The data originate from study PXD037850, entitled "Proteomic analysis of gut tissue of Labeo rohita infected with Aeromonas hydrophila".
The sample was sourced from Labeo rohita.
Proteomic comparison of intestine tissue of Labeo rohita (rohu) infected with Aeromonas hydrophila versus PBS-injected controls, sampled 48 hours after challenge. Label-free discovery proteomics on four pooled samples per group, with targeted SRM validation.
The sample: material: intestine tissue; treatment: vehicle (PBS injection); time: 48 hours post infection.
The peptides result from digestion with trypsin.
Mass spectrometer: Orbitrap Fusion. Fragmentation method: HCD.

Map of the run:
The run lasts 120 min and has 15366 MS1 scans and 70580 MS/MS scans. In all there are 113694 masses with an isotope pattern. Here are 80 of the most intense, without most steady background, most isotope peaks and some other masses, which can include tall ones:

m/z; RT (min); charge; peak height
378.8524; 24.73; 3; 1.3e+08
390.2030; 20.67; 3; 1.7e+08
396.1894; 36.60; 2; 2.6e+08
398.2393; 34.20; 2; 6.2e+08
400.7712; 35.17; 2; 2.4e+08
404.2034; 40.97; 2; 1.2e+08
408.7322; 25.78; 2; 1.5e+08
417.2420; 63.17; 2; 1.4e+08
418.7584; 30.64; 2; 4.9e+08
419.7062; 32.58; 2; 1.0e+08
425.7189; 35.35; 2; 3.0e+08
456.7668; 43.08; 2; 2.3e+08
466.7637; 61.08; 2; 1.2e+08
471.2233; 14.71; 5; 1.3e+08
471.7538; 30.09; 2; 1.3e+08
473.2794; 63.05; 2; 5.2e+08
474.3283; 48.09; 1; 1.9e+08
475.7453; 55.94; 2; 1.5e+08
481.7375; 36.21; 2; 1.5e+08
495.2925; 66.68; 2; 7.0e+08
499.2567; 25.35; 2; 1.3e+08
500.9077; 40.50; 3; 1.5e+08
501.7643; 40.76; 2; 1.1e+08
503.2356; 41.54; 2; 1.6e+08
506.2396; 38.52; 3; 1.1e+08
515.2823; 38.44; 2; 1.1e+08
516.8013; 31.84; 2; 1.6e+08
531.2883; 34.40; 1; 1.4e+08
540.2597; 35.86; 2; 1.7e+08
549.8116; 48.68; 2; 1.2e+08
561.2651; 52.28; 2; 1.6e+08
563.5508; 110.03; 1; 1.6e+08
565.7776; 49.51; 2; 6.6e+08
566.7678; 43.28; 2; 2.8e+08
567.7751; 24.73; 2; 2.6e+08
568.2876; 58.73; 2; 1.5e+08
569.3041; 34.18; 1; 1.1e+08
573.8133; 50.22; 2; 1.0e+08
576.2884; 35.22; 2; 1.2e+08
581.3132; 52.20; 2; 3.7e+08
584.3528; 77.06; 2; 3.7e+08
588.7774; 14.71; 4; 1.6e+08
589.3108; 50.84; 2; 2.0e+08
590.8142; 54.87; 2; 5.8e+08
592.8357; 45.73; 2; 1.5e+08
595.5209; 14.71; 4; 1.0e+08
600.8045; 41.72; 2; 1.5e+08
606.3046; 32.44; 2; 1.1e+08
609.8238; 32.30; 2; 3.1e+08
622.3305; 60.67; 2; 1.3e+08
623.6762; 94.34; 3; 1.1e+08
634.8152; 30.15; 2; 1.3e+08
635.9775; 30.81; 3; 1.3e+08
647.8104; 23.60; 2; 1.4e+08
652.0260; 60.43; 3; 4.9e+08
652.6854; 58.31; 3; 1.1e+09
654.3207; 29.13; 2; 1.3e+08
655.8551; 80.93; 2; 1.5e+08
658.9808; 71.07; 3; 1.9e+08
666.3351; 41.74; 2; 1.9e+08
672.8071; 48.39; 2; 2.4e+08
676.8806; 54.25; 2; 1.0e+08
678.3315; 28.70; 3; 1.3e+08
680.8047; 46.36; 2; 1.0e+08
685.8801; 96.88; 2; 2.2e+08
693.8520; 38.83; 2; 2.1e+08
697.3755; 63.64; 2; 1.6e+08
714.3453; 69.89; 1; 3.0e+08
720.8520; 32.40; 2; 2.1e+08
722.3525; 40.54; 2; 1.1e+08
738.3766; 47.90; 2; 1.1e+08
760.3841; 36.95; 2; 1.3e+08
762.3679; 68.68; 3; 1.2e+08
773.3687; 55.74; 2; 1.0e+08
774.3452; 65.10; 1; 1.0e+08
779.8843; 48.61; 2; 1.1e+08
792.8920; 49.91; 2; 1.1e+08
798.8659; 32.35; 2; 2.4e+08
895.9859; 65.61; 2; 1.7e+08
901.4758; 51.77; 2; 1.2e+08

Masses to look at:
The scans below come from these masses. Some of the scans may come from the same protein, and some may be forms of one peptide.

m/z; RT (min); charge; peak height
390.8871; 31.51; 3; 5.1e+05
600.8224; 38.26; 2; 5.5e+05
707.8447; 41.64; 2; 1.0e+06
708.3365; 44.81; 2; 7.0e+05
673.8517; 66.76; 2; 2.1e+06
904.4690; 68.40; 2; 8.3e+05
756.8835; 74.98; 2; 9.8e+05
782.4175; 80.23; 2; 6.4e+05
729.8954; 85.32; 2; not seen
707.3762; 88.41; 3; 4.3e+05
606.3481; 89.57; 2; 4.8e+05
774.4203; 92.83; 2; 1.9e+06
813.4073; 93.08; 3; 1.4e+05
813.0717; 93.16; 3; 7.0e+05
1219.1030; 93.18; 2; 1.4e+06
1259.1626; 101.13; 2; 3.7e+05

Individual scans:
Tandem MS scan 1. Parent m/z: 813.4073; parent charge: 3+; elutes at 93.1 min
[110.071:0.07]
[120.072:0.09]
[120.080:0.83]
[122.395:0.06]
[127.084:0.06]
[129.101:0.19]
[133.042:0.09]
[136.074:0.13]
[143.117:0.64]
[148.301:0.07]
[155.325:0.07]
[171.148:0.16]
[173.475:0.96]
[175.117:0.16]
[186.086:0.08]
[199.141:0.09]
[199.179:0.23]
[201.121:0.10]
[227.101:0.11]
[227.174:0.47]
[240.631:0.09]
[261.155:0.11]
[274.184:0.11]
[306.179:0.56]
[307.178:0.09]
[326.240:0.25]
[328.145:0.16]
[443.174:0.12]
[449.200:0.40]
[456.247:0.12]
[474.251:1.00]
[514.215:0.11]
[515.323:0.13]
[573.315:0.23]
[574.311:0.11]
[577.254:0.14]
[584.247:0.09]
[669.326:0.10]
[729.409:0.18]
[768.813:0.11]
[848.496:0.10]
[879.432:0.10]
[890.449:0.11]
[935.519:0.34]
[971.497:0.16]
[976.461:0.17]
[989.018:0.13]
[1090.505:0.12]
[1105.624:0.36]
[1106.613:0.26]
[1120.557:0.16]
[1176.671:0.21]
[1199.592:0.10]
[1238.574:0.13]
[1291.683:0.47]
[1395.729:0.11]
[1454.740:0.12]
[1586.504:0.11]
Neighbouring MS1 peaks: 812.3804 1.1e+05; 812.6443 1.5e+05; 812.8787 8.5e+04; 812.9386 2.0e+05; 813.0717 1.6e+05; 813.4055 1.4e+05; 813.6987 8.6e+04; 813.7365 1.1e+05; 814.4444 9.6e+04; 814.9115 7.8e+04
Peaks accounted for: y4 474.251, y5 +V 573.315, y7 +GV 729.409, y9 +SC[+57.0215] 976.461, y10 +N 1090.505, b2 +LL 227.174, b3 +V 326.240, y1-H2O 129.101, y4-H2O 456.247, a2 199.179, internal-PET 328.145, internal-DPET 443.174, Imm-F 120.080, Imm-C(cam) 133.042
Best hit: LLVVDPETDAFFNSC[+57.0215]GVVPTEK at M+1
Probability: 0.90

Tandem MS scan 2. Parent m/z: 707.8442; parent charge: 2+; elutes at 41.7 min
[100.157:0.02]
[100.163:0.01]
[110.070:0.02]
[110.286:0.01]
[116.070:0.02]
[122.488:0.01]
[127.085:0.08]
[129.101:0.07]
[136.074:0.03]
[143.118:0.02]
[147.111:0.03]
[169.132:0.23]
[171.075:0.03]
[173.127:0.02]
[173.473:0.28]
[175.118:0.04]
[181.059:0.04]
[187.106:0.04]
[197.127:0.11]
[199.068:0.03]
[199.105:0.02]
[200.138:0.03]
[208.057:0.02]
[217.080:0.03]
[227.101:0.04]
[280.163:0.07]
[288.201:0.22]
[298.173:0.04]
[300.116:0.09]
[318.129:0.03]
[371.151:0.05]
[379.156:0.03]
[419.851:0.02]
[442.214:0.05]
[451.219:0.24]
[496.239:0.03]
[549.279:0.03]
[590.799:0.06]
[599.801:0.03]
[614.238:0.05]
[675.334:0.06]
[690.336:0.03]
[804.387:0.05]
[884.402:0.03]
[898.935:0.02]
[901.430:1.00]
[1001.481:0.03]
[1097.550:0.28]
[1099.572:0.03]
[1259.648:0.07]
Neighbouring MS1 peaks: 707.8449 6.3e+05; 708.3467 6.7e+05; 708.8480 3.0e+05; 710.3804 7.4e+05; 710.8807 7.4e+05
Peaks accounted for: y1 +R 175.118, y2 +I 288.201, y6 675.334, y8 +PE 901.430, y8++ 451.219, y10 +PV 1097.550, y10++ 549.279, y11++ +T 599.801, b2 +ES 217.080, b3 +T 318.129, y8-NH3 884.402, y8-H2O++ 442.214, y11-H2O++ 590.799, b2-H2O 199.068, b3-H2O 300.116, b5-H2O 496.239, internal-PV-CO 169.132, internal-PV 197.127, internal-TP 199.105, internal-PE 227.101, internal-TPV-H2O 280.163, internal-TPV 298.173, internal-PETNGD 614.238
Best hit: ESTPVPETNGDIR
Probability: 0.99

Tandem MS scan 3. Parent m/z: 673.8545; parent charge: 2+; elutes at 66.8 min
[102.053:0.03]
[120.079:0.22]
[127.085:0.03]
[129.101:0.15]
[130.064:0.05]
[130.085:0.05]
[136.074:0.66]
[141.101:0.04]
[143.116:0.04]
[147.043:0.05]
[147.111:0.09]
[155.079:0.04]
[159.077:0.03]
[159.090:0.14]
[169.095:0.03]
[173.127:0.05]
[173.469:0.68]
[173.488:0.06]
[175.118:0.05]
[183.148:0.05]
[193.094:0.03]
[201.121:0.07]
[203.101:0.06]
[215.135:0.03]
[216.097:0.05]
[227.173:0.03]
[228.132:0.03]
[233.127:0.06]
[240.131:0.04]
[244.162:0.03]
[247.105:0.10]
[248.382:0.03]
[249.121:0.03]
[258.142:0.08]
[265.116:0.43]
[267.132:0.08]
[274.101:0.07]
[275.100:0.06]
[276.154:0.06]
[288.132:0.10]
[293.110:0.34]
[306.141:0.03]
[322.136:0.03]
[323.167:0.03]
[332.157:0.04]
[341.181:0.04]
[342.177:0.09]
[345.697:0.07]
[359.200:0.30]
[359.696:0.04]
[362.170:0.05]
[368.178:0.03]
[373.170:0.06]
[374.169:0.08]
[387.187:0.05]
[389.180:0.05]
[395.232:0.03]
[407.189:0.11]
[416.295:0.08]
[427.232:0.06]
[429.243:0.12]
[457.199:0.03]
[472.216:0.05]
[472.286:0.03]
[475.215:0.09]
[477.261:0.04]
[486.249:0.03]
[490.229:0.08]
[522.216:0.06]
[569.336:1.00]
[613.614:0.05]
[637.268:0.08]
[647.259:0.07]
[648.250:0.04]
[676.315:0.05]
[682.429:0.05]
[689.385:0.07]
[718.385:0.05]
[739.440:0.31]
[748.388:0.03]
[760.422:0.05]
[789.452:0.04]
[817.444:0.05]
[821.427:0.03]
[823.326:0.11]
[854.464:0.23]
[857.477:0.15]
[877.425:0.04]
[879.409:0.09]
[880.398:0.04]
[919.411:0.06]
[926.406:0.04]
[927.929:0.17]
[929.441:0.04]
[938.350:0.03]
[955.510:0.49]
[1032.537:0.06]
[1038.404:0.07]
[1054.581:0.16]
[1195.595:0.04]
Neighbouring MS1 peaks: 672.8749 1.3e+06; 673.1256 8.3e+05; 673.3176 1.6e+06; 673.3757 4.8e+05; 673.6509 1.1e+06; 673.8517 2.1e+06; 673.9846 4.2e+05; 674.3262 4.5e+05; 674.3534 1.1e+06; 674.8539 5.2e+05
Peaks accounted for: y1 +R 175.118, y3 +PS 359.200, y4 +I 472.286, y5 +P 569.336, y7 +GI 739.440, y8 +D 854.464, y9 +T 955.510, y10 +V 1054.581, b2 +EY 293.110, y3-NH3 342.177, b2-H2O 275.100, b3-H2O 374.169, b4-H2O 475.215, b6-H2O 647.259, a1 102.053, a2 265.116, internal-VT-CO 173.127, internal-VT 201.121, internal-TDG 274.101, internal-VTDG 373.170, internal-TDGI 387.187, Imm-Y 136.074
Best hit: EYVTDGIPIPSR
Probability: 0.99
Apparently also in the isolation window: QASLNLTIVDKPDPPAGIPAASDIRK/4 at m/z 672.62, with y1 147.111, y3 416.295, y6 689.385, y7 760.422, y8 857.477

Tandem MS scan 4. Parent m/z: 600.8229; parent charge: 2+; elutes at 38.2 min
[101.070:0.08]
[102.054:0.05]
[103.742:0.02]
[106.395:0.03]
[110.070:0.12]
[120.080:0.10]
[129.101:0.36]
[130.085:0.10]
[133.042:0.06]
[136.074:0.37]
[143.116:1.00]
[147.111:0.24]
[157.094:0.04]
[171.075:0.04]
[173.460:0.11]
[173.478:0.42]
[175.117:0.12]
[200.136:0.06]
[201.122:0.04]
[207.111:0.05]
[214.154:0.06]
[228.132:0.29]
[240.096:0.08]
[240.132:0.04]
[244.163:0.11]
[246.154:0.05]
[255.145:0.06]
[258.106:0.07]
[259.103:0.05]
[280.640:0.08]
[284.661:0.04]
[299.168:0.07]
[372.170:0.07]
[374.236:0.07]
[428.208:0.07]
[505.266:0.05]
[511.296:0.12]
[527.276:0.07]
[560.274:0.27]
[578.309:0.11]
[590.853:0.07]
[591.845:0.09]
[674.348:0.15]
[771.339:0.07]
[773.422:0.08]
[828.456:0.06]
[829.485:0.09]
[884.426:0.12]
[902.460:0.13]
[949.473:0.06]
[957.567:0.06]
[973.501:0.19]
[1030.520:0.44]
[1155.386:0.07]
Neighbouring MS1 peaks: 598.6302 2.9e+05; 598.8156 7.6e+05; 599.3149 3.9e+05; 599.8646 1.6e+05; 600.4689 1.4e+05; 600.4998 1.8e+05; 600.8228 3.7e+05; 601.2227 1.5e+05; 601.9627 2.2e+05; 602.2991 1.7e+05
Peaks accounted for: y1 +K 147.111, y3 +NL 374.236, y4 +H 511.296, y5 +Y 674.348, y6 +V 773.422, y7 +E 902.460, y8 +A 973.501, y9 +G 1030.520, b2 +[+57.0215]-IG 228.132, b3 +A 299.168, b4 +E 428.208, b5 +V 527.276, y1-H2O 129.101, y1-NH3 130.085, a1 143.116, a2 200.136, internal-GAE-H2O 240.096, internal-GAE 258.106, Imm-E 102.054, Imm-H 110.070, Imm-Y 136.074
Best hit: [+57.0215]-IGAEVYHNLK
Probability: 0.80
Competing matches: anything else, 0.20

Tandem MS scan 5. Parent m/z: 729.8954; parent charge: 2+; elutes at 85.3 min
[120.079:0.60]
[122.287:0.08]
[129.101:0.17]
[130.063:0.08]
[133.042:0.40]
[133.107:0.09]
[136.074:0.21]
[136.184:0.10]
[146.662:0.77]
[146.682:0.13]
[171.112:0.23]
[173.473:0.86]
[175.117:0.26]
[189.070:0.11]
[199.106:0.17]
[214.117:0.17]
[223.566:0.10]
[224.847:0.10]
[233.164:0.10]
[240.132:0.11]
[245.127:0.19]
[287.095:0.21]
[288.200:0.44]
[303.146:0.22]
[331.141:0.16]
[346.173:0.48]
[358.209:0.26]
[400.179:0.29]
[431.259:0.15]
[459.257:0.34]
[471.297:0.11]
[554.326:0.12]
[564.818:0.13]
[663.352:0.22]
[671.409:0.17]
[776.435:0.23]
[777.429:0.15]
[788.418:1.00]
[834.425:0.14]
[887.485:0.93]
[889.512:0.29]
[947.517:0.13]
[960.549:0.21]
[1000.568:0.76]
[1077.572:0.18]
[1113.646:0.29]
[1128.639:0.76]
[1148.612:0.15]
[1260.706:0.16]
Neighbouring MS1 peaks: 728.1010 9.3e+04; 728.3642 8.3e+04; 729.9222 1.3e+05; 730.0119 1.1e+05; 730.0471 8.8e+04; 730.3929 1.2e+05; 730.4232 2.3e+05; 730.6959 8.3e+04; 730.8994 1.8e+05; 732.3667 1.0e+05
Peaks accounted for: y1 +R 175.117, y2 +I 288.200, y5 +NFN 663.352, y6 +L 776.435, y7 +L 889.512, y8 +A 960.549, y10 +PA 1128.639, b2 +LG 171.112, b3 +C[+57.0215] 331.141, a3 303.146, internal-PAA 240.132, Imm-F 120.079, Imm-C(cam) 133.042
Best hit: LGC[+57.0215]PAALLNFNIR
Probability: 0.99
Apparently also in the isolation window: TPFLLVGTQVDLR/2 at m/z 729.92, with b2 199.106, b3 346.173, b4 459.257, b6 671.409, y7 788.418, y8 887.485, y9 1000.568, y10 1113.646

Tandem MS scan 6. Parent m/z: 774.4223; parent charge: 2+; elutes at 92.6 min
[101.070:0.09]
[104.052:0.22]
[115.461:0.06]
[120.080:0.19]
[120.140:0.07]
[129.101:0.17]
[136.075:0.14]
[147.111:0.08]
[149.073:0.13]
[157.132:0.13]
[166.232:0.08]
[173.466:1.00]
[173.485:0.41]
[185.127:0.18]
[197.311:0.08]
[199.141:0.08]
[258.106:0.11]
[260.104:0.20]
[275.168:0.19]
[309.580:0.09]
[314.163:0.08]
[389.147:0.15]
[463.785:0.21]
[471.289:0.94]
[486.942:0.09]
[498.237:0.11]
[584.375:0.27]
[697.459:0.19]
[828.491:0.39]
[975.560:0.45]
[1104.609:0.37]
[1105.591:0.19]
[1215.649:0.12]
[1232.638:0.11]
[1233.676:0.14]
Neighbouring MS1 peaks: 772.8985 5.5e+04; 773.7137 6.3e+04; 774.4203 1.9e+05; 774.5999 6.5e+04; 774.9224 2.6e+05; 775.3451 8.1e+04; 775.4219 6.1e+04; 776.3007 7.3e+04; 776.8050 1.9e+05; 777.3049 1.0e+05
Peaks accounted for: y1 +K 147.111, y3 +GA 275.168, y5 +PV 471.289, y6 +L 584.375, y7 +I 697.459, y8 +M 828.491, y9 +F 975.560, y10 +E 1104.609, b2 +LA 185.127, y1-H2O 129.101, y11-NH3 1215.649, a2 157.132, internal-QE 258.106, internal-MQ 260.104, internal-MQE 389.147, Imm-Q 101.070, Imm-M 104.052, Imm-F 120.080
Best hit: LAMQEFMILPVGAK
Probability: 0.99

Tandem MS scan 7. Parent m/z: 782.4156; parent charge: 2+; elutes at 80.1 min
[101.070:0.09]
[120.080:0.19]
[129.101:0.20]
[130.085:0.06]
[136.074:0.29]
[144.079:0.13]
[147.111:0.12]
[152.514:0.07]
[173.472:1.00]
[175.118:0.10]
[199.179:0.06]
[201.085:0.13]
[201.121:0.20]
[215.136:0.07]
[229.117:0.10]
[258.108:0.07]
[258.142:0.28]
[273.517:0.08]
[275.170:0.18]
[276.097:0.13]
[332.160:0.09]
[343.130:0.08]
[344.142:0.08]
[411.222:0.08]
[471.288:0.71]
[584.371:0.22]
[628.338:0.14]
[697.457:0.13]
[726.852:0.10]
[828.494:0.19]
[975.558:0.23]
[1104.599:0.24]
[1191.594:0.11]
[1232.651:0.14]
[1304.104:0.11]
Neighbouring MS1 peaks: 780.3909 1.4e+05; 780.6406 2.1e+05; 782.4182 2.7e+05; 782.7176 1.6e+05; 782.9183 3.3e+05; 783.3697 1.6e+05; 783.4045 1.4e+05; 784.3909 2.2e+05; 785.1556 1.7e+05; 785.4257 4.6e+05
Relative to scan 6, the neutral mass is about 15.99 Da heavier. The peaks in common include that scan's y1, y3, y5, y6, y7, y8, y9 and y10.
Peaks accounted for: y1 +K 147.111, y3 +GA 275.170, y5 +PV 471.288, y6 +L 584.371, y7 +I 697.457, y8 +M 828.494, y9 +F 975.558, y10 +E 1104.599, y11 +Q 1232.651, b3 +LAM[+15.9949] 332.160, y1-H2O 129.101, y1-NH3 130.085, y2-NH3 201.121, y3-NH3 258.142, internal-QE 258.108, internal-M[+15.9949]Q 276.097, Imm-Q 101.070, Imm-F 120.080
Best hit: LAM[+15.9949]QEFMILPVGAK
Probability: 0.99

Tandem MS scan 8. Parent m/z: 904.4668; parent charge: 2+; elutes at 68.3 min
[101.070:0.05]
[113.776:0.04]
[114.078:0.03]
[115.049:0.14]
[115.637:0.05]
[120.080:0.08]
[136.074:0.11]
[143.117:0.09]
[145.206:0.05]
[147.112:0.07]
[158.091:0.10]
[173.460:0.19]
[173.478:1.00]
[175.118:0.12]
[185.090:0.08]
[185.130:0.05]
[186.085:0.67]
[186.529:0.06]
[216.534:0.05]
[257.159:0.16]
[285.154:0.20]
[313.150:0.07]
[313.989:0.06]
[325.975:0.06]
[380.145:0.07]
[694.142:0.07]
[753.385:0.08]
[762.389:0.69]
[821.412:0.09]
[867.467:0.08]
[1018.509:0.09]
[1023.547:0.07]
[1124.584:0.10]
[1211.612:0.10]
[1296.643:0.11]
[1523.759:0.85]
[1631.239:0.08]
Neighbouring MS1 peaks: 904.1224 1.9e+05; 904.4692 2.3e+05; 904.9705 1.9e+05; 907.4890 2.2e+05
Peaks accounted for: y1 +R 175.118, y7 867.467, y9 +GV 1023.547, y10 +T 1124.584, y11 +S 1211.612, y15 1523.759, y15++ 762.389, b1 +[+43.0058]-A 115.049, b2 +A 186.085, b3 +V 285.154, y15-H2O++ 753.385, a2 158.091, a3 257.159, internal-PS 185.090, internal-PSGA 313.150
Best hit: [+43.0058]-AAVPSGASTGVHEALELR
Probability: 0.40
Competing matches: anything else, 0.60

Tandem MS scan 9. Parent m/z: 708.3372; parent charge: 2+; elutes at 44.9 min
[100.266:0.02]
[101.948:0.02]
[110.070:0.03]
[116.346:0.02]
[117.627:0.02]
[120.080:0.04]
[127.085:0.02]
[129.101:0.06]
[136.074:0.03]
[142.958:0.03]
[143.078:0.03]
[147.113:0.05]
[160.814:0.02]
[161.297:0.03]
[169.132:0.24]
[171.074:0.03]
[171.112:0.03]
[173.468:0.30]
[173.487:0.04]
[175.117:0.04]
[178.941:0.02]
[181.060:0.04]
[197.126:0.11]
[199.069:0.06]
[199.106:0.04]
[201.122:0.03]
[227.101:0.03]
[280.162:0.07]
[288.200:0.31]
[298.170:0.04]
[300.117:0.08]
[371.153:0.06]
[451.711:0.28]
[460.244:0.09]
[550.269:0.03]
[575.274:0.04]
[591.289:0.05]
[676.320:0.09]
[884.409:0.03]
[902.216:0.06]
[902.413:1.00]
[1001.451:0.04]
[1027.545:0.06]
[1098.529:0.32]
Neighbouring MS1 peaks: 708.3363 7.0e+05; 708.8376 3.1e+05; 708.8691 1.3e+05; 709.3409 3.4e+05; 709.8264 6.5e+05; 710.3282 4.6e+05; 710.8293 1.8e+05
Relative to scan 2, the neutral mass is about 0.99 Da heavier. Recurring here: that scan's y1 and y2. Shifted by that mass, divided by the ion's charge: scan 2's y6 to 676.320, y8 to 902.413, y8++ to 451.711, y10 to 1098.529.
Peaks accounted for: y1 +R 175.117, y2 +I 288.200, y4 +GD 460.244, y5 +N[+0.9840] 575.274, y6 +T 676.320, y8 +PE 902.413, y8++ 451.711, y10 +PV 1098.529, y8-H2O 884.409, y11-H2O++ 591.289, b2-H2O 199.069, b3-H2O 300.117, internal-PV-CO 169.132, internal-TP-CO 171.112, internal-PV 197.126, internal-TP 199.106, internal-PE 227.101, internal-TPV-H2O 280.162, internal-TPV 298.170
Best hit: ESTPVPETN[+0.9840]GDIR
Probability: 0.99

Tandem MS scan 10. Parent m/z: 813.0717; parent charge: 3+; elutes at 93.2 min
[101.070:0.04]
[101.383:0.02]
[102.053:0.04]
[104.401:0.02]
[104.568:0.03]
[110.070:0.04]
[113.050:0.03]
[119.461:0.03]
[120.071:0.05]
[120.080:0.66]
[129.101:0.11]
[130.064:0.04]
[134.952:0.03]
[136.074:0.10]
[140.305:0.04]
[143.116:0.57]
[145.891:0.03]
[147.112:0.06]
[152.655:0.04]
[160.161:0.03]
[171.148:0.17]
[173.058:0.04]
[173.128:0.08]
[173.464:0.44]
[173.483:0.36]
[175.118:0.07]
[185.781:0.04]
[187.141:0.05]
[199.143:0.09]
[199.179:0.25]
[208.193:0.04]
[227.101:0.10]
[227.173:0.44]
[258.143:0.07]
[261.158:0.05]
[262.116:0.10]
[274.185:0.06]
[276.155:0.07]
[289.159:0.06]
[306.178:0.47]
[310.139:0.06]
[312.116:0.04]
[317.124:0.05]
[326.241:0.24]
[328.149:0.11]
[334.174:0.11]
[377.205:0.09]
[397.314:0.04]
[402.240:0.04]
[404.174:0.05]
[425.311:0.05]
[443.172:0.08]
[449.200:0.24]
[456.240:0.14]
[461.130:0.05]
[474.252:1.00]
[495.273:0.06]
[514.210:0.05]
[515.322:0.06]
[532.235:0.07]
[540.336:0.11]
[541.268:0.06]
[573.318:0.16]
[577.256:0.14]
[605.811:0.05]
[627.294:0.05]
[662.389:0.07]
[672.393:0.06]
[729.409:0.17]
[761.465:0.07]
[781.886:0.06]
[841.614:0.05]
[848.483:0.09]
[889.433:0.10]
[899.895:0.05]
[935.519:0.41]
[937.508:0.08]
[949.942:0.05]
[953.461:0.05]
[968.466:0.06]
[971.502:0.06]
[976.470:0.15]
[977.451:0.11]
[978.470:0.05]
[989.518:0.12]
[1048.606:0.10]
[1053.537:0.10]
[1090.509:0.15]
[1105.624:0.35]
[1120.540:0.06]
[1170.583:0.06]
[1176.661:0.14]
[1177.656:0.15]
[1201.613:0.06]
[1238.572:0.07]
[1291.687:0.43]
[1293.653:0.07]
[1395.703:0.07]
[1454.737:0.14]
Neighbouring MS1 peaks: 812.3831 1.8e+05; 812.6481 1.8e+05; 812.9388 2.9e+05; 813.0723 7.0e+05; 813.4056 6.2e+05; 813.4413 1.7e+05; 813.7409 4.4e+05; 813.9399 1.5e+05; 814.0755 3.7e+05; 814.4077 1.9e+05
Peaks accounted for: y1 +K 147.112, y2 +E 276.155, y3 +T 377.205, y4 +P 474.252, y5 +V 573.318, y6 +V 672.393, y7 +G 729.409, y8 +C[+57.0215] 889.433, y9 +S 976.470, y10 +N 1090.509, b2 +LL 227.173, b3 +V 326.241, b4 +V 425.311, b5 +D 540.336, b10 1053.537, y1-H2O 129.101, y2-H2O 258.143, y4-H2O 456.240, a2 199.179, a4 397.314, internal-PET-H2O 310.139, internal-C[+57.0215]GV 317.124, internal-PET 328.149, internal-DPET 443.172, internal-PETDA 514.210, Imm-E 102.053, Imm-F 120.080
Best hit: LLVVDPETDAFFNSC[+57.0215]GVVPTEK
Probability: 0.99

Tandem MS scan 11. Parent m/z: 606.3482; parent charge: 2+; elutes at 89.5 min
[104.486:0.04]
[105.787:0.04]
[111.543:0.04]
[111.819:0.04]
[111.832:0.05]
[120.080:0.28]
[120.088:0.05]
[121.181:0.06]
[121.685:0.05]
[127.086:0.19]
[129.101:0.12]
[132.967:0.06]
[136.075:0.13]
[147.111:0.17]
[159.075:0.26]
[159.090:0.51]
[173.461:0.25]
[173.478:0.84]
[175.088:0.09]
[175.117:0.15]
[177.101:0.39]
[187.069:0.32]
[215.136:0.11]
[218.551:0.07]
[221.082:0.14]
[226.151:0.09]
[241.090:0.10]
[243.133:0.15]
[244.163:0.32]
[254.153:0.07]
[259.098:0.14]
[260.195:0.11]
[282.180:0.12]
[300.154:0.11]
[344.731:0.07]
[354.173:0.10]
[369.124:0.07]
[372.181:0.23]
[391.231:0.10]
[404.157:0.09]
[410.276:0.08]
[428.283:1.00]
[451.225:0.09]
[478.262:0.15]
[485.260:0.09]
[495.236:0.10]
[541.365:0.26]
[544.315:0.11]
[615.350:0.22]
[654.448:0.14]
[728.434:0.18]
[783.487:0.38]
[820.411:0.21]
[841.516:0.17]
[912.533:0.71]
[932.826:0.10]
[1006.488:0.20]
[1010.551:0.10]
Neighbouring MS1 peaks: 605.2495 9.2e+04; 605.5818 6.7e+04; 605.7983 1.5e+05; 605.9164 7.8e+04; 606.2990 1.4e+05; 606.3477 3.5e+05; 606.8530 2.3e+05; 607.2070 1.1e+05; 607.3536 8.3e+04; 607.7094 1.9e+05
Peaks accounted for: y1 +K 147.111, y2 +L 260.195, y4 +PA 428.283, y5 +L 541.365, y6 +I 654.448, y7 +E 783.487, y8 +E 912.533, b2 +DA 187.069, b3 +I 300.154, y1-H2O 129.101, y4-H2O 410.276, a2 159.075, internal-LPA 282.180
Best hit: DAIEEILPALK
Probability: 0.99
Apparently also in the isolation window: GFWDNISFPK/2 at m/z 605.80, with y2 244.163, y3 391.231, y4 478.262, y7 820.411, y8 1006.488

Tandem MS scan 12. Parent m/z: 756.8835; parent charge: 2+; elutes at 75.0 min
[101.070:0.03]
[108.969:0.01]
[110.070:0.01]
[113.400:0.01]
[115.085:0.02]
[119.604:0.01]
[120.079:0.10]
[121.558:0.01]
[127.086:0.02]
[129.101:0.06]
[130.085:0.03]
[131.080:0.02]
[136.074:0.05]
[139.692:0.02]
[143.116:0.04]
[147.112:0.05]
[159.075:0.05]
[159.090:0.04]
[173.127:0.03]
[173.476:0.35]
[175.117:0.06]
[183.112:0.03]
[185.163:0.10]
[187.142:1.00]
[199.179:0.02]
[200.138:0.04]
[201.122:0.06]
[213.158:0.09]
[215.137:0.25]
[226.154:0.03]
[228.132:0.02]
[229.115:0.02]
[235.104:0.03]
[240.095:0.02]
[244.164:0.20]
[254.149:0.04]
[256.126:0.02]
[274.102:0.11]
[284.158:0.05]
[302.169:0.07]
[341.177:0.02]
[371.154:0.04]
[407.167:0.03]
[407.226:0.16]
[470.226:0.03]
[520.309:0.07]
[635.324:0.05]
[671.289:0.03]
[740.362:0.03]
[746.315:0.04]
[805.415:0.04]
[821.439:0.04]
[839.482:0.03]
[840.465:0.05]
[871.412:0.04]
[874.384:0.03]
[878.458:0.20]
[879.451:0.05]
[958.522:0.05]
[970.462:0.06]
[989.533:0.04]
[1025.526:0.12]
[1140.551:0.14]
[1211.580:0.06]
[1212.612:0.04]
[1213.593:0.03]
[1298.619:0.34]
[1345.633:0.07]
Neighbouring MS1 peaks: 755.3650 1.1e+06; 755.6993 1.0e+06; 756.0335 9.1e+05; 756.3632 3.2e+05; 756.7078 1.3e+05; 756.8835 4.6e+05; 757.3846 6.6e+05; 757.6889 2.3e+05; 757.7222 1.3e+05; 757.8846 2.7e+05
Peaks accounted for: y1 +K 147.112, y2 +P 244.164, y3 +Y 407.226, y4 +I 520.309, y7 +SVD 821.439, y8 +G 878.458, y9 +F 1025.526, y10 +D 1140.551, y11 +A 1211.580, y12 +S 1298.619, b2 +TI 215.137, b3 +S 302.169, y1-H2O 129.101, y1-NH3 130.085, y2-H2O 226.154, b3-H2O 284.158, b5-H2O 470.226, a2 187.142, internal-SA-CO 131.080, internal-SA 159.075, internal-IS-CO 173.127, internal-IS-H2O 183.112, internal-IS 201.122, internal-DI 229.115, internal-SAD 274.102, Imm-F 120.079, Imm-Y 136.074
Best hit: TISADFGSVDIYPK
Probability: 0.99

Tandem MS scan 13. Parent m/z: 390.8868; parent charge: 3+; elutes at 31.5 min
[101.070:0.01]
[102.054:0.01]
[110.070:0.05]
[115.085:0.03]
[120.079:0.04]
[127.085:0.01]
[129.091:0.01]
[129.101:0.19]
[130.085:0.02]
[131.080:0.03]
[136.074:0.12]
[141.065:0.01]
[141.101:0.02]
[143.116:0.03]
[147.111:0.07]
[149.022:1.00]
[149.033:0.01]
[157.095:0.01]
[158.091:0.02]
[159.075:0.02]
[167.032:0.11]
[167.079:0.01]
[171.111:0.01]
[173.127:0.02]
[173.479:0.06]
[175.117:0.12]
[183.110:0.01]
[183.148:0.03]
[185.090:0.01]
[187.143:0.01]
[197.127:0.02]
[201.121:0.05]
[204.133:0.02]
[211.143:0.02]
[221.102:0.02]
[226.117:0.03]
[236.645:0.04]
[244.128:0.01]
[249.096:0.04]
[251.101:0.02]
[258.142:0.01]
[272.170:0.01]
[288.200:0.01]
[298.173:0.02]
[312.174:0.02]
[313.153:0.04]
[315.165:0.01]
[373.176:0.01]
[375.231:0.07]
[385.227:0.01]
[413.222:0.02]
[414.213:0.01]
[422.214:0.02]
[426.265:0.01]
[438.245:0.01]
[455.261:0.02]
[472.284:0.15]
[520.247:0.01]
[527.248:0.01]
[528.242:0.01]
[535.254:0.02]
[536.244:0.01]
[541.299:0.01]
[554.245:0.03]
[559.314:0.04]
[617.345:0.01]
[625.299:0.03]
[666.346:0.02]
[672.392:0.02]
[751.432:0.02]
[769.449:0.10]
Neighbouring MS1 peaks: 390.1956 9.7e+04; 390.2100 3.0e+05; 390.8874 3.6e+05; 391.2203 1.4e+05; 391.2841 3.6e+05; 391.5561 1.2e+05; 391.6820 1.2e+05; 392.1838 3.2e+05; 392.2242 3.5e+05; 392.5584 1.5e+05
Peaks accounted for: y1 +R 175.117, y2 +L 288.200, y3 +S 375.231, y4 +P 472.284, y4++ 236.645, y5 +S 559.314, y6 +L 672.392, y7 +P 769.449, y7++ 385.227, b2 +AS 159.075, y1-NH3 158.091, y4-NH3 455.261, y5-H2O 541.299, y7-H2O 751.432, b2-H2O 141.065, a2 131.080, internal-PLS 298.173, internal-KPLS 426.265
Best hit: ASDKPLSPSLR
Probability: 0.99

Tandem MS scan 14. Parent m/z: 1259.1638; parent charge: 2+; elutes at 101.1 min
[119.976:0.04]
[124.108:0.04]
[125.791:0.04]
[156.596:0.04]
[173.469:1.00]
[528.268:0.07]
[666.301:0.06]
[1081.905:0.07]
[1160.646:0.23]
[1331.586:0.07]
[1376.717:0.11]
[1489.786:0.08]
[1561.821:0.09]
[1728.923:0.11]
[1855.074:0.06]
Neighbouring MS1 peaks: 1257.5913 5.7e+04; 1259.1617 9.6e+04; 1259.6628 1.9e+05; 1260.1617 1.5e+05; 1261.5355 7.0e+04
Peaks accounted for: y10 1160.646, y12 +TD 1376.717, y16 1728.923
Best hit: LVEEGFNPAAITDPLFVLDETVK
Probability: 0.60
Competing matches: anything else, 0.40

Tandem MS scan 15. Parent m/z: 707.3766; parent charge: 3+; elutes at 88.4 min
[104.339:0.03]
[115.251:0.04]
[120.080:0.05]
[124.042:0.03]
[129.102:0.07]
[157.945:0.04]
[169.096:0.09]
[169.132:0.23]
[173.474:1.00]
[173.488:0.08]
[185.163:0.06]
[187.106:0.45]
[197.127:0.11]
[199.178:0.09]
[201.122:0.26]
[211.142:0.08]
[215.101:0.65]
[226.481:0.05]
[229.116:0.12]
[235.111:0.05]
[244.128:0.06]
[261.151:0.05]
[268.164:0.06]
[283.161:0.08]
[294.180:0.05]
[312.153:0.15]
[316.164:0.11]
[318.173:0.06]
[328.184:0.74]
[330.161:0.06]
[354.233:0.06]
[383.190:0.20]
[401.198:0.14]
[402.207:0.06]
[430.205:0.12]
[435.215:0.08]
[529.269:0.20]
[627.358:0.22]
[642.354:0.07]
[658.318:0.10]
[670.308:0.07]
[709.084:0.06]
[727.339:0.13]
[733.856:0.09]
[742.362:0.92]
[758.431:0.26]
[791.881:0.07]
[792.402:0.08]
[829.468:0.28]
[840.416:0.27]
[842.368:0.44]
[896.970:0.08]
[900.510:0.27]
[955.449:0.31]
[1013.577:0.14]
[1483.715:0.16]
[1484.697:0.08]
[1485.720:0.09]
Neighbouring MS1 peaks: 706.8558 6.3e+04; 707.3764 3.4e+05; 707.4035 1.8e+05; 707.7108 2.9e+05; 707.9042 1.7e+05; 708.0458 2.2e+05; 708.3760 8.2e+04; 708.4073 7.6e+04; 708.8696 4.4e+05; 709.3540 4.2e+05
Peaks accounted for: y2 +NK 261.151, y3 +G 318.173, y8 727.339, y9 +N[+0.9840] 842.368, y10 +I 955.449, y13++ +FNV 658.318, y15 +PA 1483.715, y15++ 742.362, y17++ +PV 840.416, y18++ +L 896.970, b2 +DV 215.101, b3 +I 328.184, y1-H2O 129.102, y2-NH3 244.128, y15-NH3++ 733.856, a2 187.106, internal-PA 169.096, internal-PV-CO 169.132, internal-PV 197.127, internal-IN[+0.9840]-CO 201.122, internal-LP 211.142, internal-IN[+0.9840] 229.116, internal-VPA 268.164, internal-PVP 294.180, internal-PAF 316.164, internal-PAFN 430.205, internal-PAFNV 529.269, internal-PAFNVI 642.354, Imm-F 120.080
Best hit: DVILPVPAFNVIN[+0.9840]GGSHAGNK
Probability: 0.99

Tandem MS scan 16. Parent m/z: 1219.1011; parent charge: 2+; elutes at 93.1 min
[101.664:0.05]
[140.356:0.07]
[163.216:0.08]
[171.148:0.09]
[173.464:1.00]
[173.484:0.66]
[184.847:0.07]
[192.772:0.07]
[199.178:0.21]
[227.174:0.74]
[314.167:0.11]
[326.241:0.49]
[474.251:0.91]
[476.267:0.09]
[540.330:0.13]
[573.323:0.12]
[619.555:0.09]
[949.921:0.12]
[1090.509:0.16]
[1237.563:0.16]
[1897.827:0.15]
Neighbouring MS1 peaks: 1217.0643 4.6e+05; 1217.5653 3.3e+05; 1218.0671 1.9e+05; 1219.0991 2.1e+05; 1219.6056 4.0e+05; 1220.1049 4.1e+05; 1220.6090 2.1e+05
Same neutral mass as scan 10, in a different charge state and at about the same time. The peaks in common include scan 10's b2, b3, b5, y4, y5 and y10.
Peaks accounted for: y4 474.251, y5 +V 573.323, y10 1090.509, b2 +LL 227.174, b3 +V 326.241, b5 +VD 540.330, a2 199.178, internal-VVD 314.167
Best hit: LLVVDPETDAFFNSC[+57.0215]GVVPTEK
Probability: 0.90

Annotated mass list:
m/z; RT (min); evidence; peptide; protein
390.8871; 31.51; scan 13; ASDKPLSPSLR; Long-chain-fatty-acid--CoA ligase (A0ABQ8LDC3)
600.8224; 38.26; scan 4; [+57.0215]-IGAEVYHNLK (uncertain); Beta-enolase (A0ABQ8KZD5), if the peptide is right
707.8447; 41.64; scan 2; ESTPVPETNGDIR; Na(+)/H(+) exchange regulatory cofactor NHE-RF (A0ABQ8M616)
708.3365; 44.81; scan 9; ESTPVPETN[+0.9840]GDIR; Na(+)/H(+) exchange regulatory cofactor NHE-RF (A0ABQ8M616)
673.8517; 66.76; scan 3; EYVTDGIPIPSR; Na(+)/H(+) exchange regulatory cofactor NHE-RF (A0ABQ8M616)
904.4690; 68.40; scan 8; [+43.0058]-AAVPSGASTGVHEALELR (only a guess); Beta-enolase (A0ABQ8KZD5), if the peptide is right
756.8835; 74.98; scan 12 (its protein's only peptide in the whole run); TISADFGSVDIYPK; Very-long-chain 3-oxoacyl-reductase-B-like protein (A0A498MW42) (rests on one peptide)
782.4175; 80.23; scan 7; LAM[+15.9949]QEFMILPVGAK; Beta-enolase (A0ABQ8KZD5)
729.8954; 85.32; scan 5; LGC[+57.0215]PAALLNFNIR; Long-chain-fatty-acid--CoA ligase (A0ABQ8LDC3)
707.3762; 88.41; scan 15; DVILPVPAFNVIN[+0.9840]GGSHAGNK; Beta-enolase (A0ABQ8KZD5)
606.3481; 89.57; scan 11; DAIEEILPALK; Long-chain-fatty-acid--CoA ligase (A0ABQ8LDC3)
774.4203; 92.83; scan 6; LAMQEFMILPVGAK; Beta-enolase (A0ABQ8KZD5)
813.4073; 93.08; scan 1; LLVVDPETDAFFNSC[+57.0215]GVVPTEK at M+1; Na(+)/H(+) exchange regulatory cofactor NHE-RF (A0ABQ8M616)
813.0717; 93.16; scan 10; LLVVDPETDAFFNSC[+57.0215]GVVPTEK; Na(+)/H(+) exchange regulatory cofactor NHE-RF (A0ABQ8M616)
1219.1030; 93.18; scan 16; LLVVDPETDAFFNSC[+57.0215]GVVPTEK; Na(+)/H(+) exchange regulatory cofactor NHE-RF (A0ABQ8M616)
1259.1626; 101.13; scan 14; LVEEGFNPAAITDPLFVLDETVK (uncertain); Long-chain-fatty-acid--CoA ligase (A0ABQ8LDC3), if the peptide is right

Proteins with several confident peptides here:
- Scans 1, 2, 3, 9, 10 and 16: 3 peptides of Na(+)/H(+) exchange regulatory cofactor NHE-RF (H4Q32_016392, A0ABQ8M616). These scans cover residues 104-115, 131-143 and 236-257 of its 365 residues.
- Scans 5, 11 and 13: 3 peptides of Long-chain-fatty-acid--CoA ligase (H4Q32_018284, A0ABQ8LDC3). These scans cover residues 672-684, 708-718 and 746-756 of its 1137 residues. Scan 14 may belong here too.
- Scans 6, 7 and 15: 2 peptides of Beta-enolase (H4Q32_026773, A0ABQ8KZD5). These scans cover residues 142-176 of its 433 residues. Scans 4 and 8 may belong here too.